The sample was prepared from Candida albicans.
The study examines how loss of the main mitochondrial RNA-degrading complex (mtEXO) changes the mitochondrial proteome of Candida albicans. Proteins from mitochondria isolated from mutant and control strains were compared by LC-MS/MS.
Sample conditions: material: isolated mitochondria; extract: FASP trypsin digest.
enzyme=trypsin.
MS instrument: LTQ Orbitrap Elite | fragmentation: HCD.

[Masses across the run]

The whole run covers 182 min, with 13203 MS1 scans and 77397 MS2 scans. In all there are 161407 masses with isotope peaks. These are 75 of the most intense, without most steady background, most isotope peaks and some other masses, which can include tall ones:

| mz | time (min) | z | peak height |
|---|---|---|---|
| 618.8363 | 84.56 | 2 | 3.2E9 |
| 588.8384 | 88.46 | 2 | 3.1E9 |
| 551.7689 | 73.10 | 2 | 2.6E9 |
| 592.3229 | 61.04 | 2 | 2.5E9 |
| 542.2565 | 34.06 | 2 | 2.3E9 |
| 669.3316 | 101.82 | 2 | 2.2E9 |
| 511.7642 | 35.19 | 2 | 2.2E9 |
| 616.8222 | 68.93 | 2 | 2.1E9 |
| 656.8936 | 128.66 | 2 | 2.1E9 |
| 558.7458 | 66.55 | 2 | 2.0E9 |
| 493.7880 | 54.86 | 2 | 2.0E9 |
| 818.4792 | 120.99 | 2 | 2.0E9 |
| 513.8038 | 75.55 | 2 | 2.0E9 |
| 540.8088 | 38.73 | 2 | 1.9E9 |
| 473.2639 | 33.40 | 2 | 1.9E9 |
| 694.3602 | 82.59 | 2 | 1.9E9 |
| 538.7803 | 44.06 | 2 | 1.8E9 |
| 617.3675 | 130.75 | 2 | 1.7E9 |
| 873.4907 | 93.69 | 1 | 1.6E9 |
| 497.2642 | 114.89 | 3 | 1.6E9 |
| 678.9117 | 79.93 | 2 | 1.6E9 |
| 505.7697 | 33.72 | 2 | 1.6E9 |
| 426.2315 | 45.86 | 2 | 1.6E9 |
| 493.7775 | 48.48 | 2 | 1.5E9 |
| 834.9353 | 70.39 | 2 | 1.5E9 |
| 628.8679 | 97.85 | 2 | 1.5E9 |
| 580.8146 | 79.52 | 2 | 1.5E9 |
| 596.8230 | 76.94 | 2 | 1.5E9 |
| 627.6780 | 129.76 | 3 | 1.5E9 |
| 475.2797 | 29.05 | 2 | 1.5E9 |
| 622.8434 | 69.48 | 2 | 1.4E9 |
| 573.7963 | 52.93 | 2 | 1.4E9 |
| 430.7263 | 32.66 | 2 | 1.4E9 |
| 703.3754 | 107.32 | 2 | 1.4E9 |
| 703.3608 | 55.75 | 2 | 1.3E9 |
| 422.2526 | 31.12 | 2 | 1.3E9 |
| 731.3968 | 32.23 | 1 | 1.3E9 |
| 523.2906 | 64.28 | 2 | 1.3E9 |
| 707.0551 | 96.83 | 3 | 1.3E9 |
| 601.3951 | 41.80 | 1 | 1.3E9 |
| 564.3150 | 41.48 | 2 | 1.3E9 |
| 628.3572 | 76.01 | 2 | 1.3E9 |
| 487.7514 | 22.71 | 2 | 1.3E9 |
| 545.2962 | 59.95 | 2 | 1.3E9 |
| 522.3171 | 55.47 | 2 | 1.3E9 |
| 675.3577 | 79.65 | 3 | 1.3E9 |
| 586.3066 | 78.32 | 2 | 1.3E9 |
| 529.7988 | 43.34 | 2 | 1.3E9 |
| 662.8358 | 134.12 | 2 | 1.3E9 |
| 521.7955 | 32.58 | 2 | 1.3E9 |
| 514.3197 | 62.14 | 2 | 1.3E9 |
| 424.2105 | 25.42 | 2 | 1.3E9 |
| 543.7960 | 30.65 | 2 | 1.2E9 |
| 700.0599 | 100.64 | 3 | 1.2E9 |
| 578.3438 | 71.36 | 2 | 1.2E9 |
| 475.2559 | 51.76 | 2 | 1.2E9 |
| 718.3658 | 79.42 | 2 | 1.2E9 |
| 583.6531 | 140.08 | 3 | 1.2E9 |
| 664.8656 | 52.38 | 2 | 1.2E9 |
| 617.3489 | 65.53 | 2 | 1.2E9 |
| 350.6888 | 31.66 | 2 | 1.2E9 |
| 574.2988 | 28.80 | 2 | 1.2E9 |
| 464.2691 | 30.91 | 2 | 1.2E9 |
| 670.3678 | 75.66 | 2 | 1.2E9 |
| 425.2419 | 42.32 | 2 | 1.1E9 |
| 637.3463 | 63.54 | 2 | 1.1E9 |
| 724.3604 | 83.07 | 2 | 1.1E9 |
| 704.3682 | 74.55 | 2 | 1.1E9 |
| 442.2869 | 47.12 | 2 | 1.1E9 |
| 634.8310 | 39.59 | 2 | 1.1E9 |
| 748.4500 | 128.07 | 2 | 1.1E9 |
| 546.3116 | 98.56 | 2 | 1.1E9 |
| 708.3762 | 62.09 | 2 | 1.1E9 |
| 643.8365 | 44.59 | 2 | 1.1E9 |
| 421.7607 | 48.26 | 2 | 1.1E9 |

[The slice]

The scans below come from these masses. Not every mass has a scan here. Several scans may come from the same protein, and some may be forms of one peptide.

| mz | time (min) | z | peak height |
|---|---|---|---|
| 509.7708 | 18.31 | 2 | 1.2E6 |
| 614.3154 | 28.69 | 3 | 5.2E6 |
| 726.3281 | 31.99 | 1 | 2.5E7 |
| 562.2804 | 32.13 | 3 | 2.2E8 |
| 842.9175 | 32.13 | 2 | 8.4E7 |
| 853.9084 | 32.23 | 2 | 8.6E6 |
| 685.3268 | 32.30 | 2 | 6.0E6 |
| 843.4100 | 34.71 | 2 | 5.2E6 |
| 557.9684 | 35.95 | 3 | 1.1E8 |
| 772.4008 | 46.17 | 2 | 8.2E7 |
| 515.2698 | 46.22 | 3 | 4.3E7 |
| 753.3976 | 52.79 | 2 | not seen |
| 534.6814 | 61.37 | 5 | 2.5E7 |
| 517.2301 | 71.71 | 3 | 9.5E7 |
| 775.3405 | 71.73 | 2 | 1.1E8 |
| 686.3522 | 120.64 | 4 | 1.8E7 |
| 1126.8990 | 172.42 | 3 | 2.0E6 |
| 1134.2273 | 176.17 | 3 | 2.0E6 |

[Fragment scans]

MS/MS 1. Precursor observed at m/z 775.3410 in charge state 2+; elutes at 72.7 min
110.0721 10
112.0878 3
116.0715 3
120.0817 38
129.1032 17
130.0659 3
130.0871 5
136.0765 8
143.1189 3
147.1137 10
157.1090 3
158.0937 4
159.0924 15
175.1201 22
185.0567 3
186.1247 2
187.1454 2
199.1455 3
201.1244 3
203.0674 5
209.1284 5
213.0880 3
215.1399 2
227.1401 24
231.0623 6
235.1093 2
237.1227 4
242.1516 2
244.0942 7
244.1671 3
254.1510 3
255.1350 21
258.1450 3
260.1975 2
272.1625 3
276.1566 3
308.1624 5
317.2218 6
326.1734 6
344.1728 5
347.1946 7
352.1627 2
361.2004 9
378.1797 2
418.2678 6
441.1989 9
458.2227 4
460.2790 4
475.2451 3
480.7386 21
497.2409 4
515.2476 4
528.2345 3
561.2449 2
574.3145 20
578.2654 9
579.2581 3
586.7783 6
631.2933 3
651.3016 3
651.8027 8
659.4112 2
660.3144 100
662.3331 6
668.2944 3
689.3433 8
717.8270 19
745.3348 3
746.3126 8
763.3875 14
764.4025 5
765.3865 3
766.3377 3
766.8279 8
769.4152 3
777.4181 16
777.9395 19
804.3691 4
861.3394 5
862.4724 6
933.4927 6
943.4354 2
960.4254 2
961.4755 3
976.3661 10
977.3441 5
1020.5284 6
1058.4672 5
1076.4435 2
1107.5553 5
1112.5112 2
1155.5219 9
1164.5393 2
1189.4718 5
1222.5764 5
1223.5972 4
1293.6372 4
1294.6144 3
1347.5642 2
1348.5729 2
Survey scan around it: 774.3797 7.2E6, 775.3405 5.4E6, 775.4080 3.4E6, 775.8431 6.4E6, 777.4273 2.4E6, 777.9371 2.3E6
Peptide: DDFPDRDDVNWR (prob. 99%)
From: Succinate dehydrogenase [ubiquinone] flavoprotein subunit, mitochondrial (SDH12, Q5A1E8)
Fragment annotation: 660.3144 [y10++], 120.0817 [imm(F)], 175.1201 [y1], 480.7386 [y7++], 574.3145 [y4], 717.8270 [y11++], 159.0924 [imm(W)], 976.3661 [b8], 1155.5219 [y9-NH3], 361.2004 [y2], 578.2654 [y9-NH3++], 651.8027 [y10-NH3++], 746.3126 [b6], 689.3433 [y5], 766.8279 [parent-NH3++], 586.7783 [y9++], 231.0623 [b2], 1189.4718 [b10], 344.1728 [y2-NH3], 1058.4672 [y8-NH3], 203.0674 [a2], 861.3394 [b7], 804.3691 [y6], 458.2227 [y3-NH3], 158.0937 [y1-NH3], 112.0878 [imm(R-NH3)], 475.2451 [y3], 651.3016 [y10-H2O++], 766.3377 [parent-H2O++], 157.1090 [y1-H2O], 213.0880 [PD internal], 943.4354 [y7-NH3]

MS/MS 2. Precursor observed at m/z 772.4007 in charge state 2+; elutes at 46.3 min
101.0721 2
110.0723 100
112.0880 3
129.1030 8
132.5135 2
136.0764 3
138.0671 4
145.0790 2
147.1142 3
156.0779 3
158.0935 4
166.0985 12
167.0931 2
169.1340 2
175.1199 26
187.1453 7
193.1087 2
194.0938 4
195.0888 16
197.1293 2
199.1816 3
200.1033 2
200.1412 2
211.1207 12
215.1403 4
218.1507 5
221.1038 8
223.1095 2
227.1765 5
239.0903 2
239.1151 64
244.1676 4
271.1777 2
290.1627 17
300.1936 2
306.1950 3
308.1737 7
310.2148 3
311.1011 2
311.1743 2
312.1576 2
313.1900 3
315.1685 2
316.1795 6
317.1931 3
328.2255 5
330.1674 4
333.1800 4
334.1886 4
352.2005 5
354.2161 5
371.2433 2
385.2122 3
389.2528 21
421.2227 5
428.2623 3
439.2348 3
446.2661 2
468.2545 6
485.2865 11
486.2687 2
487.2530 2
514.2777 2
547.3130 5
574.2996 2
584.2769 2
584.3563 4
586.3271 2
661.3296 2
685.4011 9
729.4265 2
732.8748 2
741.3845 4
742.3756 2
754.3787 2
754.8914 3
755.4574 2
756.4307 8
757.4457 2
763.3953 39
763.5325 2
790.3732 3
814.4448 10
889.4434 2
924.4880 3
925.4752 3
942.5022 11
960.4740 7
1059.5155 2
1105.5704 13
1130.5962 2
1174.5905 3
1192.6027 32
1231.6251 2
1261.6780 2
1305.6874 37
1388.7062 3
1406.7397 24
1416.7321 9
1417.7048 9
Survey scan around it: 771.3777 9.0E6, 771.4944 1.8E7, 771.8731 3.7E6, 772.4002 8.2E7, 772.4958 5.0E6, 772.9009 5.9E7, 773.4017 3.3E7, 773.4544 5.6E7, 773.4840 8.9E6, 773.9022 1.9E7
Peptide: HTLSYQETVGGPVR (prob. 99%)
From: Succinate dehydrogenase [ubiquinone] flavoprotein subunit, mitochondrial (SDH12, Q5A1E8)
Fragment annotation: 110.0723 [imm(H)], 239.1151 [b2], 763.3953 [parent-H2O++], 1305.6874 [y12], 1192.6027 [y11], 175.1199 [y1], 1406.7397 [y13], 1105.5704 [y10], 211.1207 [a2], 942.5022 [y9], 485.2865 [y5], 814.4448 [y8], 685.4011 [y7], 221.1038 [b2-H2O], 187.1453 [TL-CO internal], 468.2545 [y5-NH3], 352.2005 [b3], 354.2161 [y3-NH3], 421.2227 [b4-H2O], 215.1403 [TL internal], 330.1674 [ETV internal], 334.1886 [b3-H2O], 584.3563 [y6], 158.0935 [y1-NH3], 428.2623 [y4], 924.4880 [y9-H2O], 1174.5905 [y11-H2O], 112.0880 [imm(R-NH3)], 439.2348 [b4], 136.0764 [imm(Y)], 925.4752 [y9-NH3], 371.2433 [y3], 169.1340 [PV-CO internal], 197.1293 [PV internal], 101.0721 [imm(Q)], 311.1743 [VGGP internal], 315.1685 [TVGG internal], 312.1576 [ETV-H2O internal], 1059.5155 [b9]

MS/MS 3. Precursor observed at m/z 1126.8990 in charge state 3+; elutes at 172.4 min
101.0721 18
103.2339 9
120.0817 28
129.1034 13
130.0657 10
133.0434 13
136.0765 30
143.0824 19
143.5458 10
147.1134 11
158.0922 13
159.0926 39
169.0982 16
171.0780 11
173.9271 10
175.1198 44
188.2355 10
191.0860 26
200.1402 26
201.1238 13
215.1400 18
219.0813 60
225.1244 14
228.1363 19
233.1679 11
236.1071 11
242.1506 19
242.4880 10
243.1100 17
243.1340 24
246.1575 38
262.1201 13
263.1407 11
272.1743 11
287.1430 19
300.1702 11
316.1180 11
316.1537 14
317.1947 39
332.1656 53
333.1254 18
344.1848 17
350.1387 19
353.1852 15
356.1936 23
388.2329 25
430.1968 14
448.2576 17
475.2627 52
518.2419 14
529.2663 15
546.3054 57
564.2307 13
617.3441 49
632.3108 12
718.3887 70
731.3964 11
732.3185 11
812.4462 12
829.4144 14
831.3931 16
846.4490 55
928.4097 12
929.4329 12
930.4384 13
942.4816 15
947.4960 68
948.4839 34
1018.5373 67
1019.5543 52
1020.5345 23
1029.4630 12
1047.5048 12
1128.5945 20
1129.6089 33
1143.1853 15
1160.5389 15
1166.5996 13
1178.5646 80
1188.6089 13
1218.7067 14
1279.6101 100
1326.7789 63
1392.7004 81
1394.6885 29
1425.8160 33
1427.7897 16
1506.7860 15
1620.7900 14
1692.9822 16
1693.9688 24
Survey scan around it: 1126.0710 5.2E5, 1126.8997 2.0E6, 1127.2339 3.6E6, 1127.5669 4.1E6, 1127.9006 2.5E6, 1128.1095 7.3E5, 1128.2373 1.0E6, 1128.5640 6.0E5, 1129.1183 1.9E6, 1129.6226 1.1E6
Peptide: SMIWNSDLVETLELQNLLTC(cam)ATQTAASAAAR (prob. 99%)
From: Succinate dehydrogenase [ubiquinone] flavoprotein subunit, mitochondrial (SDH12, Q5A1E8)
Fragment annotation: 1279.6101 [y13], 1392.7004 [y14], 1178.5646 [y12], 718.3887 [y8], 947.4960 [y10], 1018.5373 [y11], 219.0813 [b2], 546.3054 [y6], 846.4490 [y9], 332.1656 [b3], 475.2627 [y5], 617.3441 [y7], 175.1198 [y1], 317.1947 [y3], 159.0926 [imm(W)], 246.1575 [y2], 191.0860 [a2], 200.1402 [NL-CO internal], 388.2329 [y4], 243.1340 [LE internal], 356.1936 [LQN internal], 143.0824 [AA internal], 228.1363 [NL internal], 242.1506 [LQ internal], 101.0721 [imm(Q)], 333.1254 [TC(cam)A internal], 215.1400 [TL internal], 243.1100 [QN internal], 344.1848 [ETL internal], 316.1537 [SDL internal], 829.4144 [y9-NH3], 430.1968 [NSDL internal], 518.2419 [b4], 225.1244 [LE-H2O internal], 930.4384 [b8-H2O isotope], 133.0434 [imm(C(cam))], 158.0922 [y1-NH3], 929.4329 [b8-H2O], 300.1702 [y3-NH3]

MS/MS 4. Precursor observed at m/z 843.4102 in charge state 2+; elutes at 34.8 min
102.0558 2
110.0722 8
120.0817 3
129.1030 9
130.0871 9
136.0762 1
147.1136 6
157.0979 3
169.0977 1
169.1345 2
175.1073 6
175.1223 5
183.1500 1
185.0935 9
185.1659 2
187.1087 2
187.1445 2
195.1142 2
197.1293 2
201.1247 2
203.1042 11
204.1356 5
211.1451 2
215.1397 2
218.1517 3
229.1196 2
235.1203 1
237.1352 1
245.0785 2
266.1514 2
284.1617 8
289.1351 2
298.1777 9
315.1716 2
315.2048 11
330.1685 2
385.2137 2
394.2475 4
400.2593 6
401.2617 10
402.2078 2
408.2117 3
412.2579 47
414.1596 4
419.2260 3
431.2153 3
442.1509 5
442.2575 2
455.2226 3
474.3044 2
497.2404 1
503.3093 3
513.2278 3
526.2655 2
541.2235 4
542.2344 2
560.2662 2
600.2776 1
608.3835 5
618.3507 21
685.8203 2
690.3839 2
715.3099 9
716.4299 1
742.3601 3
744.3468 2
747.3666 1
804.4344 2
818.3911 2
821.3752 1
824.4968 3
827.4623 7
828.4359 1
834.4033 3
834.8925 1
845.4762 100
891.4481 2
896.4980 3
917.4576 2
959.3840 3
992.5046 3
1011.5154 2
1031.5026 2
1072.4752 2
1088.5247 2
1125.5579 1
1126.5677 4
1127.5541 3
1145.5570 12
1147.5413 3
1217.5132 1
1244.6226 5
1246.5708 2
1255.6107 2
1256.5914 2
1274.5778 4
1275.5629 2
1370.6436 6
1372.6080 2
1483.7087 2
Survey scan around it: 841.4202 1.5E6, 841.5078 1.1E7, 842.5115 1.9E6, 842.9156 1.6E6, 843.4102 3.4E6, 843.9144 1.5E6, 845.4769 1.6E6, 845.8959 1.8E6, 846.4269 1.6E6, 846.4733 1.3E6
Peptide: TTLDEN(deam)DC(cam)KPVPPAK (prob. 95%)
From: Succinate dehydrogenase [ubiquinone] flavoprotein subunit, mitochondrial (SDH12, Q5A1E8)
Fragment annotation: 412.2579 [y4], 315.2048 [y3], 203.1042 [b2], 185.0935 [b2-H2O], 129.1030 [y1-H2O], 298.1777 [b3-H2O], 130.0871 [y1-NH3], 175.1073 [a2], 147.1136 [y1], 1370.6436 [y12], 608.3835 [y6], 1126.5677 [y10], 394.2475 [y4-H2O], 1274.5778 [b11], 431.2153 [b4], 742.3601 [y13++], 218.1517 [y2], 896.4980 [y8], 834.4033 [parent-H2O++], 330.1685 [TLD internal], 1483.7087 [y13], 201.1247 [y2-NH3], 1011.5154 [y9], 685.8203 [y12++], 1255.6107 [y11], 560.2662 [b5], 1246.5708 [a11], 102.0558 [imm(E)], 266.1514 [PPA internal], 834.8925 [parent-NH3++]

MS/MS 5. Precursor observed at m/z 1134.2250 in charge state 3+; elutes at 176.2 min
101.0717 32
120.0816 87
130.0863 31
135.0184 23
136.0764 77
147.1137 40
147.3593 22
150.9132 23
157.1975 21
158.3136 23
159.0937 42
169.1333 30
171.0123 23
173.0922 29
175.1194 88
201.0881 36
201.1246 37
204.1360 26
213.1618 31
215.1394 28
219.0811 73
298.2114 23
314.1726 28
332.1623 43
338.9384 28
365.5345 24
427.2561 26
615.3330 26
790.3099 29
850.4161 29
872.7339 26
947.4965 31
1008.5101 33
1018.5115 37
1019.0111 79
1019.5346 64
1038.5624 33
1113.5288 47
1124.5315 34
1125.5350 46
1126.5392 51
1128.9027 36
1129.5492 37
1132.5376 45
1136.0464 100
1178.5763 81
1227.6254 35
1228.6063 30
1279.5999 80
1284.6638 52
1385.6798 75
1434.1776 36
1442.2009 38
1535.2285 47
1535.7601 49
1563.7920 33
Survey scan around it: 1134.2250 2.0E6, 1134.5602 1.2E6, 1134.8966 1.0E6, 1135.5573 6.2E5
Peptide: SMIWNSDLVETLELQNLLTC(cam)ATQTAASAAAR plus a sodium ion in place of a proton (+21.982 Da), site not determined (prob. 40%)
From: Succinate dehydrogenase [ubiquinone] flavoprotein subunit, mitochondrial (SDH12, Q5A1E8), if the peptide is right
Fragment annotation: 175.1194 [y1], 1178.5763 [y12], 1279.5999 [y13], 219.0811 [b2], 1535.2285 [y28++], 332.1623 [b3], 159.0937 [imm(W)], 1442.2009 [y27++], 1018.5115 [y11], 1227.6254 [y23++], 101.0717 [imm(Q)], 947.4965 [y10]

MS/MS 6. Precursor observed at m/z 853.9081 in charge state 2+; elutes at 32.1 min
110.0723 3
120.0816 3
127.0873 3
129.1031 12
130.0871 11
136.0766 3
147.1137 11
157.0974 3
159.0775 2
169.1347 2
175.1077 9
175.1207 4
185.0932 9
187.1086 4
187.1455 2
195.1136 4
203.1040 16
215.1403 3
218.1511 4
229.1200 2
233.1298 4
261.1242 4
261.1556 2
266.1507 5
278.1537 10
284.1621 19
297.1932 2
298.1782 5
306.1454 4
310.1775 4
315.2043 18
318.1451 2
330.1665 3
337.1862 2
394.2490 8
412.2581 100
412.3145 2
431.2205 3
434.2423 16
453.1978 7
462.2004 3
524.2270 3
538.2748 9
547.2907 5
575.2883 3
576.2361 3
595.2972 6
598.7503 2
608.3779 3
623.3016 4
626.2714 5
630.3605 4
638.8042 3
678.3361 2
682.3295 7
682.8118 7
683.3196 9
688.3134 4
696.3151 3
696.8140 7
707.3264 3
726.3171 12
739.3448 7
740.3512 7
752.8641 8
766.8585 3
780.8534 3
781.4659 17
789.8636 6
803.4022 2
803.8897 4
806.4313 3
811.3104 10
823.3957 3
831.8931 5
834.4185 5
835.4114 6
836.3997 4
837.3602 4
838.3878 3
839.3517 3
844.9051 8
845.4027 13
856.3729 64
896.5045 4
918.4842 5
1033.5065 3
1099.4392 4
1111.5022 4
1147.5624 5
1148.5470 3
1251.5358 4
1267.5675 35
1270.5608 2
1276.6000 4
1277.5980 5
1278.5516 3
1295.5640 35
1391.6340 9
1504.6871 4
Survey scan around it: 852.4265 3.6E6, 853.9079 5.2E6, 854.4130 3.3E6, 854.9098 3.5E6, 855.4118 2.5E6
Compared with scan 4, the neutral mass is about 21.00 Da heavier. Shared peaks include scan 4's b2, b4, y1, y2, y3, y4, y6 and y8. Moved by the same mass, divided by the ion's charge: scan 4's b11 to 1295.5640, y10 to 1147.5624, y11 to 1276.6000, y12 to 1391.6340, y12++ to 696.3151.
Peptide: TTLDENDC(cam)KPVPPAK with a sodium ion in place of a proton (+21.982 Da) (unlocalised) (prob. 90%)
From: Succinate dehydrogenase [ubiquinone] flavoprotein subunit, mitochondrial (SDH12, Q5A1E8)
Fragment annotation: 412.2581 [y4], 1295.5640 [b11], 1267.5675 [a11], 315.2043 [y3], 203.1040 [b2], 845.4027 [parent-NH3++], 129.1031 [y1-H2O], 147.1137 [y1], 130.0871 [y1-NH3], 811.3104 [b7], 175.1077 [a2], 185.0932 [b2-H2O], 1391.6340 [y12], 752.8641 [y13++], 394.2490 [y4-H2O], 844.9051 [parent-H2O++], 696.8140 [b12++], 1277.5980 [y11 isotope], 266.1507 [PPA internal], 298.1782 [b3-H2O], 1147.5624 [y10], 1099.4392 [b9], 1276.6000 [y11], 218.1511 [y2], 896.5045 [y8], 195.1136 [PP internal], 1278.5516 [b11-NH3], 696.3151 [y12++], 638.8042 [y11++], 330.1665 [TLD internal], 780.8534 [b14++], 431.2205 [b4], 608.3779 [y6], 1033.5065 [y9], 215.1403 [TL internal], 598.7503 [b10++], 187.1455 [TL-CO internal], 229.1200 [LD internal], 297.1932 [y3-H2O]

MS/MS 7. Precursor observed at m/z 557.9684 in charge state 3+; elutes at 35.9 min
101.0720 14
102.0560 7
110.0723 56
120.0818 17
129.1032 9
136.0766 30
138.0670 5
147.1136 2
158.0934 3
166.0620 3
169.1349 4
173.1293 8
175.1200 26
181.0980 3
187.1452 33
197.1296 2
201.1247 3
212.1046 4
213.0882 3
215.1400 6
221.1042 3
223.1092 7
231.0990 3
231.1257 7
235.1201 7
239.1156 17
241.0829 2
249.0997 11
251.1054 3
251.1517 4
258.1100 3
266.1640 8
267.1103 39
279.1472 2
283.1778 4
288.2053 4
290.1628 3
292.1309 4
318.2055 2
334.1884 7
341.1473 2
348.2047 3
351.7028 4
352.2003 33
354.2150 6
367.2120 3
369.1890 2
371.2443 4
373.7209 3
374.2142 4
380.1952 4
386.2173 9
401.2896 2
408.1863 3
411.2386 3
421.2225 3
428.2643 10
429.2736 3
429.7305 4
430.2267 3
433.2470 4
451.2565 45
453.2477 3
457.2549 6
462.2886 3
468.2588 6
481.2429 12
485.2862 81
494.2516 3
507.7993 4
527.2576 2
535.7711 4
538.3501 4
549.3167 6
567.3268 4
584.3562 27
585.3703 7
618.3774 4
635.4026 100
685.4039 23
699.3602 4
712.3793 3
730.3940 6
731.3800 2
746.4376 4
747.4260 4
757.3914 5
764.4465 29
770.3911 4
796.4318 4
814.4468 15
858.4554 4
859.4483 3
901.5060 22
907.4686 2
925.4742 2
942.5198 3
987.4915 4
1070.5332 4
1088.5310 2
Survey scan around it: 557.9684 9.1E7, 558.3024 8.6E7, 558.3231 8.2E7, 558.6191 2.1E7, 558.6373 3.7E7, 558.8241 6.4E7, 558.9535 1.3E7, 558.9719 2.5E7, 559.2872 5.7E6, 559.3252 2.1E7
Compared with scan 2, this peptide measures about 128.10 Da heavier. The peaks in common include that scan's y1, y3, y4, y5, y6, y7 and y8. Shifted by that mass: that scan's b2 to 367.2120 (b3 here), b4 to 567.3268 (b5 here).
Peptide: KHTLSYQETVGGPVR (prob. 99%)
From: Succinate dehydrogenase [ubiquinone] flavoprotein subunit, mitochondrial (SDH12, Q5A1E8)
Fragment annotation: 485.2862 [y5], 110.0723 [imm(H)], 136.0766 [imm(Y)], 584.3562 [y6], 175.1200 [y1], 685.4039 [y7], 814.4468 [y8], 101.0720 [imm(Q)], 428.2643 [y4], 266.1640 [b2], 102.0560 [imm(E)], 354.2150 [y3-NH3], 730.3940 [b6], 468.2588 [y5-NH3], 549.3167 [b5-H2O], 212.1046 [GGP internal], 796.4318 [y8-H2O], 567.3268 [b5], 987.4915 [b8], 858.4554 [b7], 535.7711 [b9-H2O++], 429.7305 [b7++], 1070.5332 [b9-H2O], 371.2443 [y3], 367.2120 [b3], 494.2516 [b8++], 411.2386 [y4-NH3], 712.3793 [b6-H2O], 462.2886 [b4-H2O], 158.0934 [y1-NH3], 925.4742 [y9-NH3]
Probable second peptide in the scan: TLHEPHILR, charge 2, m/z 558.32; its peaks: 215.1400 [b2], 288.2053 [y2], 352.2003 [b3], 401.2896 [y3], 481.2429 [b4], 538.3501 [y4], 635.4026 [y5], 764.4465 [y6], 901.5060 [y7]

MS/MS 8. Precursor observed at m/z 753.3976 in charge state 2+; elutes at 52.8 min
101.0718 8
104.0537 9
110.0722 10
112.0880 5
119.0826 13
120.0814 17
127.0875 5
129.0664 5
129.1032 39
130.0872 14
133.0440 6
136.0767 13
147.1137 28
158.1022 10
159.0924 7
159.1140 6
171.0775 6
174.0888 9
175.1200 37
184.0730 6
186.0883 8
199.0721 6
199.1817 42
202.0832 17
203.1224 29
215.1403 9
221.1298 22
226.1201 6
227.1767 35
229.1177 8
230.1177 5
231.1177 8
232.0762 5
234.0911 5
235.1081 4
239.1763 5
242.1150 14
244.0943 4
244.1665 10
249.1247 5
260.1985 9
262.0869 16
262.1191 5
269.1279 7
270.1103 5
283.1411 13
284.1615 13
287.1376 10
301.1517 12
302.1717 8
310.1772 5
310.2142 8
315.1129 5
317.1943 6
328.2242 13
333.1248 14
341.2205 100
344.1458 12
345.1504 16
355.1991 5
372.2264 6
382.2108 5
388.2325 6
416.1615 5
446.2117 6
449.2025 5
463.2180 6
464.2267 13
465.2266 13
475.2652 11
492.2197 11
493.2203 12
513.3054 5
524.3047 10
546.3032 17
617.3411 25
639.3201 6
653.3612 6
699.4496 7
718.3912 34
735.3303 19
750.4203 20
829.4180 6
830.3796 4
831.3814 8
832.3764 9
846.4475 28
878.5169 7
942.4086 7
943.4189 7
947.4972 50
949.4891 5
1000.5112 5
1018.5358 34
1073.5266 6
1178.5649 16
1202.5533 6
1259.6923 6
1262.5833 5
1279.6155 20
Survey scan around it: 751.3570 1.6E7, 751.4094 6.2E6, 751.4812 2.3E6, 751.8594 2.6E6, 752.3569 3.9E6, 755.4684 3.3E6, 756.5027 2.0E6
Compared with scan 3, this peptide measures about 1872.89 Da lighter. The peaks in common include that scan's y6, y7, y8, y9, y10, y11, y12 and y13.
Peptide: LLTC(cam)ATQTAASAAAR (prob. 99%)
From: Succinate dehydrogenase [ubiquinone] flavoprotein subunit, mitochondrial (SDH12, Q5A1E8)
Fragment annotation: 947.4972 [y10], 199.1817 [a2], 175.1200 [y1], 227.1767 [b2], 1018.5358 [y11], 718.3912 [y8], 846.4475 [y9], 617.3411 [y7], 1279.6155 [y13], 546.3032 [y6], 1178.5649 [y12], 333.1248 [TC(cam)A internal], 328.2242 [b3], 283.1411 [ATQ-H2O internal], 301.1517 [ATQ internal], 475.2652 [y5], 101.0718 [imm(Q)], 310.2142 [b3-H2O], 446.2117 [LTC(cam)A internal], 133.0440 [imm(C(cam))], 388.2325 [y4], 317.1943 [y3], 829.4180 [y9-NH3], 315.1129 [TC(cam)A-H2O internal], 112.0880 [imm(R-NH3)], 1262.5833 [y13-NH3]

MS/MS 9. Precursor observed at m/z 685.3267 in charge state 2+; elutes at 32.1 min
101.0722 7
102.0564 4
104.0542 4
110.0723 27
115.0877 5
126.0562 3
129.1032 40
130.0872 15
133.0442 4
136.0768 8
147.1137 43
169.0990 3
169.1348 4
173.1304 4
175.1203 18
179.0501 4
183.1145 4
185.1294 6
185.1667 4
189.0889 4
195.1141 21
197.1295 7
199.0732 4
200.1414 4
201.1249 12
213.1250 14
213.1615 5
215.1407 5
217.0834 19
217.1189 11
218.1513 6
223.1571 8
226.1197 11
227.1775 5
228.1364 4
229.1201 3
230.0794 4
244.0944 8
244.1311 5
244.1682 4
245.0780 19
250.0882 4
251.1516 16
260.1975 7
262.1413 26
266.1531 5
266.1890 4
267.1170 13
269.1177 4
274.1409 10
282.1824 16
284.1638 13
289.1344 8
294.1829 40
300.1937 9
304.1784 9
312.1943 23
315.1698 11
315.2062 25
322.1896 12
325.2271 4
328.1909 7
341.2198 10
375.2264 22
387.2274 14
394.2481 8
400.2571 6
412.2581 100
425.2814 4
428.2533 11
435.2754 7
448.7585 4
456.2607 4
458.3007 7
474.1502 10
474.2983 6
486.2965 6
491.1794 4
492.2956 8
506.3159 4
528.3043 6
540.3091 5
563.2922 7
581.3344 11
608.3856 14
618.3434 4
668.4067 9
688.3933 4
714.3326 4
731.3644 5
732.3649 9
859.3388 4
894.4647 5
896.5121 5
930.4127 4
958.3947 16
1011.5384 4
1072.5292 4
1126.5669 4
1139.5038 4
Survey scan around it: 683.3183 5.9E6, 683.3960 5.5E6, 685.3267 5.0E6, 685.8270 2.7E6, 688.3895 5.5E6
Relative to scan 4, this peptide measures about 316.17 Da lighter. The peaks in common include that scan's y1, y2, y3, y4, y6, y8 and y9. Moved by the same mass: scan 4's b11 to 958.3947 (b8 here).
Peptide: DENDC(cam)KPVPPAK (prob. 99%)
From: Succinate dehydrogenase [ubiquinone] flavoprotein subunit, mitochondrial (SDH12, Q5A1E8)
Fragment annotation: 412.2581 [y4], 147.1137 [y1], 129.1032 [y1-H2O], 294.1829 [PVP internal], 315.2062 [y3], 245.0780 [b2], 217.0834 [a2], 958.3947 [b8], 130.0872 [y1-NH3], 608.3856 [y6], 201.1249 [y2-NH3], 474.1502 [b4], 394.2481 [y4-H2O], 563.2922 [y10++], 218.1513 [y2], 266.1531 [PPA internal], 896.5121 [y8], 859.3388 [b7], 200.1414 [y2-H2O], 102.0564 [imm(E)], 1011.5384 [y9], 133.0442 [imm(C(cam))], 448.7585 [y8++], 325.2271 [KPV internal]

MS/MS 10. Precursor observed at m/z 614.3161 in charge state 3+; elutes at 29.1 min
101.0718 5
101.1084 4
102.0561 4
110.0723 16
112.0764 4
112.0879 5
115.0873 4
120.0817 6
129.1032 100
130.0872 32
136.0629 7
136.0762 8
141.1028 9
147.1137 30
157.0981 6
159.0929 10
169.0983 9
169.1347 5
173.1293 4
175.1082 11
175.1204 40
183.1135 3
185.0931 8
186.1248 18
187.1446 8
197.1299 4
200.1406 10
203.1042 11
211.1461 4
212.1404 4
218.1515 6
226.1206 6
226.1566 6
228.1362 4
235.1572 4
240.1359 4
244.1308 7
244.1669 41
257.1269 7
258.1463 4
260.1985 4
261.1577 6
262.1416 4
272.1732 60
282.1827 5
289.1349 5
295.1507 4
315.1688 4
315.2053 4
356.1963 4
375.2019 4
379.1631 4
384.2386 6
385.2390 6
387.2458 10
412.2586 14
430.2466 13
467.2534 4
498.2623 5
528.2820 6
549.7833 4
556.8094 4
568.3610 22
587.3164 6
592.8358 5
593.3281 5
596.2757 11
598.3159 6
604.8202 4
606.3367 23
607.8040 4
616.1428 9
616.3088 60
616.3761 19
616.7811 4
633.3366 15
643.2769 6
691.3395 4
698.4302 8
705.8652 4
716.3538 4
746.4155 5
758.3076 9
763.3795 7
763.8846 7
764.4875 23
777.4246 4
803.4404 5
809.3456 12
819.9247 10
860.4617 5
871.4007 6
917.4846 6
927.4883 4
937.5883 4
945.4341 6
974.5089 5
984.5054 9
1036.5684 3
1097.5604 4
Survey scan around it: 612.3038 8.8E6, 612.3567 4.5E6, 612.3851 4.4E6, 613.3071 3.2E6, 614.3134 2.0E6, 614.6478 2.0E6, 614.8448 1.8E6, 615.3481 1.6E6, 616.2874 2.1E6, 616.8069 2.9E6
Relative to scan 6, the neutral mass is about 134.12 Da heavier. The peaks in common include scan 6's b2. Moved by the same mass, divided by the ion's charge: scan 6's y11++ to 705.8652 (y12++ here), y12++ to 763.3795 (y13++ here), y13++ to 819.9247 (y14++ here).
Peptide: TTLDENDC(cam)KPVPPAKR (prob. 90%)
From: Succinate dehydrogenase [ubiquinone] flavoprotein subunit, mitochondrial (SDH12, Q5A1E8)
Fragment annotation: 175.1204 [y1], 764.4875 [y7], 568.3610 [y5], 203.1042 [b2], 175.1082 [a2], 819.9247 [y14++], 185.0931 [b2-H2O], 763.8846 [y13++ isotope], 763.3795 [y13++], 112.0879 [imm(R-NH3)], 705.8652 [y12++], 101.1084 [imm(K)], 102.0561 [imm(E)]

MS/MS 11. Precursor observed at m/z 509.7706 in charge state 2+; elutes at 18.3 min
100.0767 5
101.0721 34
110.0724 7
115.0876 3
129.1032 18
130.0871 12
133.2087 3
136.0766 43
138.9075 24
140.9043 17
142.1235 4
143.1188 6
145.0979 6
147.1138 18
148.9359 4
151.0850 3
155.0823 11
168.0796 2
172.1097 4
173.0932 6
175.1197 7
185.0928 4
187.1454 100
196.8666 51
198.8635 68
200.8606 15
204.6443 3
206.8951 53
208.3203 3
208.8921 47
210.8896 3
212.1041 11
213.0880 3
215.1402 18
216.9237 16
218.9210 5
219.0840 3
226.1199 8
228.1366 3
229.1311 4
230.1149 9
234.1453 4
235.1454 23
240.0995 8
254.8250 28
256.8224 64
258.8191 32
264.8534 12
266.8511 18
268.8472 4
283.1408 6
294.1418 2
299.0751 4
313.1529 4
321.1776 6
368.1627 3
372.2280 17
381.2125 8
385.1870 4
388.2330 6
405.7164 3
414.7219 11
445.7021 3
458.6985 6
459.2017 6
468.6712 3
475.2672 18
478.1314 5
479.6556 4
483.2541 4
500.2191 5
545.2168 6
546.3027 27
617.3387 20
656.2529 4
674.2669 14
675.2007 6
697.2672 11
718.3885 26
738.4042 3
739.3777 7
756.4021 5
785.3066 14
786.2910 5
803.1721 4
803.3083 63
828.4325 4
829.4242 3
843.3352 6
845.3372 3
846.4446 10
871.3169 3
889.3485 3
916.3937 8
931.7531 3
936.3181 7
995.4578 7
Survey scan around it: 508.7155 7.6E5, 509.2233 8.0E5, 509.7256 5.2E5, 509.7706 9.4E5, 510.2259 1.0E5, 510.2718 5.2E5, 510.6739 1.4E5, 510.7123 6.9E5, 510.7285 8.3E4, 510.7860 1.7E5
Against scan 8, the neutral mass is about 487.25 Da lighter. Shared peaks include that scan's y1, y4, y5, y6, y7, y8 and y9.
Peptide: ATQTAASAAAR (prob. 90%)
From: Succinate dehydrogenase [ubiquinone] flavoprotein subunit, mitochondrial (SDH12, Q5A1E8)
Fragment annotation: 101.0721 [imm(Q)], 546.3027 [y6], 718.3885 [y8], 617.3387 [y7], 475.2672 [y5], 414.7219 [y9-H2O++], 155.0823 [b2-H2O], 846.4446 [y9], 175.1197 [y1], 388.2330 [y4], 173.0932 [b2], 145.0979 [a2], 283.1408 [b3-H2O], 828.4325 [y9-H2O], 229.1311 [y2-NH3], 829.4242 [y9-NH3]

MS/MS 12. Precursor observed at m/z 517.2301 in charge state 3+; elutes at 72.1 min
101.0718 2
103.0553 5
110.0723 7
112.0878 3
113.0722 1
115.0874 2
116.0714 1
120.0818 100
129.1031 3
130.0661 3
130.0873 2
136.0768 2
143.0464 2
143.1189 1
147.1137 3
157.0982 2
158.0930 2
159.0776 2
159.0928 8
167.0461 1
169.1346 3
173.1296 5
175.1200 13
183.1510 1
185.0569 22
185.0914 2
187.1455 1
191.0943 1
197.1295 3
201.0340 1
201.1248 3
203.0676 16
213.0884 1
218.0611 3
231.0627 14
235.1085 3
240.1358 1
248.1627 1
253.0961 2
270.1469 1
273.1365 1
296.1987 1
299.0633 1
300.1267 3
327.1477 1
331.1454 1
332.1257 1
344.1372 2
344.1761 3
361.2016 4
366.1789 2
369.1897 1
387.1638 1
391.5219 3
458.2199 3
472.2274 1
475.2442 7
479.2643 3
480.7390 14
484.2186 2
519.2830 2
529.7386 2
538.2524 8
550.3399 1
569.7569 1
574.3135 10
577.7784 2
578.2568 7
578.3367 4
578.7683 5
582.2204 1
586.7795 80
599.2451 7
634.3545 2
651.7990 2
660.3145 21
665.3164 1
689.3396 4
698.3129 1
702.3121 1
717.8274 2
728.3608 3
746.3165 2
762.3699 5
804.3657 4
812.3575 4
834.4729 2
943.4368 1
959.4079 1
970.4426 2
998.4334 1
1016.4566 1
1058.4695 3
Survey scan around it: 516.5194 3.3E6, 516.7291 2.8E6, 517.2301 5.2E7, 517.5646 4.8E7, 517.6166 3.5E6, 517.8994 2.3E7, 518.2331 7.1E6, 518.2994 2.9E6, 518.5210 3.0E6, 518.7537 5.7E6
The same neutral mass as scan 1, in a different charge state. Shared peaks include that scan's y3, y4, y5, y6, y7++, y9++, y10++ and y11++.
Peptide: DDFPDRDDVNWR (prob. 99%)
From: Succinate dehydrogenase [ubiquinone] flavoprotein subunit, mitochondrial (SDH12, Q5A1E8)
Fragment annotation: 120.0818 [imm(F)], 586.7795 [y9++], 660.3145 [y10++], 203.0676 [a2], 231.0627 [b2], 480.7390 [y7++], 175.1200 [y1], 574.3135 [y4], 538.2524 [y8++], 159.0928 [imm(W)], 599.2451 [PDRDD internal], 475.2442 [y3], 804.3657 [y6], 689.3396 [y5], 361.2016 [y2], 1058.4695 [y8-NH3], 112.0878 [imm(R-NH3)], 344.1761 [y2-NH3], 391.5219 [y9+++], 458.2199 [y3-NH3], 158.0930 [y1-NH3], 529.7386 [y8-NH3++], 746.3165 [b6], 577.7784 [y9-H2O++], 484.2186 [PDRD internal], 651.7990 [y10-NH3++], 185.0914 [PD-CO internal], 717.8274 [y11++], 472.2274 [y7-NH3++], 387.1638 [DRD internal], 369.1897 [PDR internal], 698.3129 [PDRDDV internal], 213.0884 [PD internal], 943.4368 [y7-NH3]

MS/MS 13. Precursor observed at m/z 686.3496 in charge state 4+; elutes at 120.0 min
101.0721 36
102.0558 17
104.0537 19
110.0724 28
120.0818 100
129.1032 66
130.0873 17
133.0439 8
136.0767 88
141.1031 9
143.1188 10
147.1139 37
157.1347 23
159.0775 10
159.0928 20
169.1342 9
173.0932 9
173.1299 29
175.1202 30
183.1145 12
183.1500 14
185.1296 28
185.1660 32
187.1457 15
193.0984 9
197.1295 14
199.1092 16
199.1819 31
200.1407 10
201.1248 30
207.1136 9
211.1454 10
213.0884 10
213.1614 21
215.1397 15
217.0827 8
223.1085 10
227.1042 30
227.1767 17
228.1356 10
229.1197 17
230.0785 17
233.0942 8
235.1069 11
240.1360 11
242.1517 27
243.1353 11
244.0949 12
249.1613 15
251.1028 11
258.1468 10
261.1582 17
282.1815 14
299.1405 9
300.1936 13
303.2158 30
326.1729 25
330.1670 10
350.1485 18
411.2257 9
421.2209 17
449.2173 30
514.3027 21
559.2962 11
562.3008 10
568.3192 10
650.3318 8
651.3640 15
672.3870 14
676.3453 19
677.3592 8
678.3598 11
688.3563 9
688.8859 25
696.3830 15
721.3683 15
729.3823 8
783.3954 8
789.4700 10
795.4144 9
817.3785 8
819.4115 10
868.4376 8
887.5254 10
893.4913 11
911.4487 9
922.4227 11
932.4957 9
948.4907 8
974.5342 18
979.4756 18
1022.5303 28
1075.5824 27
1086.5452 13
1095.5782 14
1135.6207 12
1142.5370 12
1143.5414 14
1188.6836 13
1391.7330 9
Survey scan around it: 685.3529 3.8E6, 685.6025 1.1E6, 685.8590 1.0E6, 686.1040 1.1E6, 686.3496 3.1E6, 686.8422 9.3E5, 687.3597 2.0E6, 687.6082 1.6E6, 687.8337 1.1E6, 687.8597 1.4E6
Peptide: no confident match

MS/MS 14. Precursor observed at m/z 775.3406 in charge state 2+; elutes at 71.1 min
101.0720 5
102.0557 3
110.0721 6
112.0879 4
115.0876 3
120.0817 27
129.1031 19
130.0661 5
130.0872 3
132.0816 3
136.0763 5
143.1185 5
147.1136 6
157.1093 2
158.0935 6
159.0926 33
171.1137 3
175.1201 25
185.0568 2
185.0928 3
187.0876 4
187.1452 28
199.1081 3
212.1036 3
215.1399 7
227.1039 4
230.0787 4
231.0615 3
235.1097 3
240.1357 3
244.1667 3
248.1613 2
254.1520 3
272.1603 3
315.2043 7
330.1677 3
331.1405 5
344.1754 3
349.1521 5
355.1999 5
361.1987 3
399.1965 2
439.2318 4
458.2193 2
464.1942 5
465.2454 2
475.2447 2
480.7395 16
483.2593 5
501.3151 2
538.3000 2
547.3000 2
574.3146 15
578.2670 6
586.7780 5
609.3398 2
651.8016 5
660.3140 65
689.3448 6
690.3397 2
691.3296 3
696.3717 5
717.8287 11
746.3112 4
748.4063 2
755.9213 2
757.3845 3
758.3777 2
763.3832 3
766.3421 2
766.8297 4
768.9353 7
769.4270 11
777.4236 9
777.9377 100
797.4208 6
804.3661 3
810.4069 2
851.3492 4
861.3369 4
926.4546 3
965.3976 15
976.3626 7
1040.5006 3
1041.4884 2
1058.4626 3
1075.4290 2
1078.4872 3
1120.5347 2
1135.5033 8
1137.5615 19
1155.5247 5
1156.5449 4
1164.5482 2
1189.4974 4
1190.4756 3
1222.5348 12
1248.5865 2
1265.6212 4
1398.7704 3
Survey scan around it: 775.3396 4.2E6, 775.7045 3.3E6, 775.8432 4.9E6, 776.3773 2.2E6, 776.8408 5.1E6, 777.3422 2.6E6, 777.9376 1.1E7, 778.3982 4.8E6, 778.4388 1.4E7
Same precursor as scan 1, but 2 min earlier. Recurring here: scan 1's y3, y4, y5, y6, y7++, y9++, y10++ and y11++.
Peptide: DDFPDRDDVNWR (prob. 99%)
From: Succinate dehydrogenase [ubiquinone] flavoprotein subunit, mitochondrial (SDH12, Q5A1E8)
Fragment annotation: 660.3140 [y10++], 159.0926 [imm(W)], 120.0817 [imm(F)], 175.1201 [y1], 480.7395 [y7++], 574.3146 [y4], 717.8287 [y11++], 976.3626 [b8], 578.2670 [y9-NH3++], 689.3448 [y5], 158.0935 [y1-NH3], 586.7780 [y9++], 1155.5247 [y9-NH3], 651.8016 [y10-NH3++], 746.3112 [b6], 766.8297 [parent-NH3++], 112.0879 [imm(R-NH3)], 861.3369 [b7], 1189.4974 [b10], 231.0615 [b2], 1058.4626 [y8-NH3], 361.1987 [y2], 344.1754 [y2-NH3], 804.3661 [y6], 475.2447 [y3], 458.2193 [y3-NH3], 766.3421 [parent-H2O++], 157.1093 [y1-H2O], 1075.4290 [b9]
Probable second peptide in the scan: TLDNFDPEKQPNETSAVYTR, charge 3, m/z 775.71; its peaks: 215.1399 [b2], 330.1677 [b3], 439.2318 [y3], 538.3000 [y4], 609.3398 [y5], 696.3717 [y6], 797.4208 [y7], 1040.5006 [y9], 1137.5615 [y10], 1265.6212 [y11]

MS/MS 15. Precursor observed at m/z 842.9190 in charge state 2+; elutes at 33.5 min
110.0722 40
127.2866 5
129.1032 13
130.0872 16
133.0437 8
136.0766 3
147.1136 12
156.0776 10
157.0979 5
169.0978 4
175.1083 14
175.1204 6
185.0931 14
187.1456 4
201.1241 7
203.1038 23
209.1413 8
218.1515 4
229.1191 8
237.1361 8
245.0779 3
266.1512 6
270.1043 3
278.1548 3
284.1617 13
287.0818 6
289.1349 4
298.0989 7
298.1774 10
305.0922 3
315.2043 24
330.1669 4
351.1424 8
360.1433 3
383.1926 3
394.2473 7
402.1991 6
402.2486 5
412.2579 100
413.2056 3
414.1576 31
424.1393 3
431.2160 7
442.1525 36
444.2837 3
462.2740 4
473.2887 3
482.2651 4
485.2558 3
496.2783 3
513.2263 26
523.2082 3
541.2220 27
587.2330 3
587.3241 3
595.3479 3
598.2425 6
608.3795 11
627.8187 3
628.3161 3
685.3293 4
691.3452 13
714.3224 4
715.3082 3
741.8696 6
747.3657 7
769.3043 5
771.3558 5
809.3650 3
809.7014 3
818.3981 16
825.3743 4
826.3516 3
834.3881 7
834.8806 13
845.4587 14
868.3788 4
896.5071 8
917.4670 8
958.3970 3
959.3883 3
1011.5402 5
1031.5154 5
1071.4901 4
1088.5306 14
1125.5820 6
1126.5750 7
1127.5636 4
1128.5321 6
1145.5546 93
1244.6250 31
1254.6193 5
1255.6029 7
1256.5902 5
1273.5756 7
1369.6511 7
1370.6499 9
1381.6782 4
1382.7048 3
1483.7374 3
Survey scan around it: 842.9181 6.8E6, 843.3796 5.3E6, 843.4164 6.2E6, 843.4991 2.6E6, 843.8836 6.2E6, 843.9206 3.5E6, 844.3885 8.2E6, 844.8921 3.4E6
Relative to scan 4, this peptide measures about 0.98 Da lighter. The peaks in common include scan 4's b2, b4, y1, y2, y3, y4, y6 and y8. Shifted by that mass, divided by the ion's charge: that scan's b11 to 1273.5756, y10 to 1125.5820, y11 to 1254.6193, y12 to 1369.6511, y12++ to 685.3293.
Peptide: TTLDENDC(cam)KPVPPAK (prob. 99%)
From: Succinate dehydrogenase [ubiquinone] flavoprotein subunit, mitochondrial (SDH12, Q5A1E8)
Fragment annotation: 412.2579 [y4], 315.2043 [y3], 203.1038 [b2], 130.0872 [y1-NH3], 175.1083 [a2], 185.0931 [b2-H2O], 129.1032 [y1-H2O], 147.1136 [y1], 608.3795 [y6], 298.1774 [b3-H2O], 1370.6499 [y12 isotope], 133.0437 [imm(C(cam))], 896.5071 [y8], 394.2473 [y4-H2O], 201.1241 [y2-NH3], 431.2160 [b4], 1369.6511 [y12], 1273.5756 [b11], 741.8696 [y13++], 1125.5820 [y10], 266.1512 [PPA internal], 1011.5402 [y9], 1254.6193 [y11], 218.1515 [y2], 685.3293 [y12++], 462.2740 [PVPPA internal], 330.1669 [TLD internal], 485.2558 [C(cam)KPV internal], 413.2056 [b4-H2O], 628.3161 [y11++ isotope], 627.8187 [y11++]
Probable second peptide in the scan: GSC(cam)HVGGNVAC(cam)NAGGLR, charge 2, m/z 843.39; its peaks: 175.1204 [y1], 305.0922 [b3], 402.2486 [y4], 442.1525 [b4], 473.2887 [y5], 541.2220 [b5], 598.2425 [b6], 747.3657 [y7], 769.3043 [b8], 818.3981 [y8], 868.3788 [b9], 917.4670 [y9], 1031.5154 [y10], 1088.5306 [y11], 1145.5546 [y12], 1244.6250 [y13], 1381.6782 [y14]

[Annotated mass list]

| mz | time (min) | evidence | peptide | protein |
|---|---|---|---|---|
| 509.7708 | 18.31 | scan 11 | ATQTAASAAAR | SDH12 |
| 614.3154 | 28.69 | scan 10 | TTLDENDC(cam)KPVPPAKR | SDH12 |
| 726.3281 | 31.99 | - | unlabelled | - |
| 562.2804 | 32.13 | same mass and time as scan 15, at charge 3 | TTLDENDC(cam)KPVPPAK | SDH12 |
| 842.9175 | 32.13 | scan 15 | TTLDENDC(cam)KPVPPAK | SDH12 |
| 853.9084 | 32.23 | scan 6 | TTLDENDC(cam)KPVPPAK with a sodium ion in place of a proton (+21.982 Da) (unlocalised) | SDH12 |
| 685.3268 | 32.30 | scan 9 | DENDC(cam)KPVPPAK | SDH12 |
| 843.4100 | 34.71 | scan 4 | TTLDEN(deam)DC(cam)KPVPPAK | SDH12 |
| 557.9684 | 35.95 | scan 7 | KHTLSYQETVGGPVR | SDH12 |
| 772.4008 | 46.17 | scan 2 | HTLSYQETVGGPVR | SDH12 |
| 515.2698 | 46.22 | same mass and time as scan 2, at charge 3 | HTLSYQETVGGPVR | SDH12 |
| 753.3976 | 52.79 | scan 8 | LLTC(cam)ATQTAASAAAR | SDH12 |
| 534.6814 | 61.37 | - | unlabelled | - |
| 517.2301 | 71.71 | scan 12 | DDFPDRDDVNWR | SDH12 |
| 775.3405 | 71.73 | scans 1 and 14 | DDFPDRDDVNWR | SDH12 |
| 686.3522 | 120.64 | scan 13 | unlabelled | - |
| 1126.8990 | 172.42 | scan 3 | SMIWNSDLVETLELQNLLTC(cam)ATQTAASAAAR | SDH12 |
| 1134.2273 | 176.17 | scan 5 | SMIWNSDLVETLELQNLLTC(cam)ATQTAASAAAR plus a sodium ion in place of a proton (+21.982 Da), site not determined (only a guess) | SDH12, if the peptide is right |

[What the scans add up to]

- Scans 1, 2, 3, 4, 6, 7, 8, 9, 10, 11, 12, 14 and 15: 9 peptides of Succinate dehydrogenase [ubiquinone] flavoprotein subunit, mitochondrial (SDH12, Q5A1E8). These scans cover residues 549-579, 589-615 and 624-639 of its 641 residues. Scan 5 may belong here too.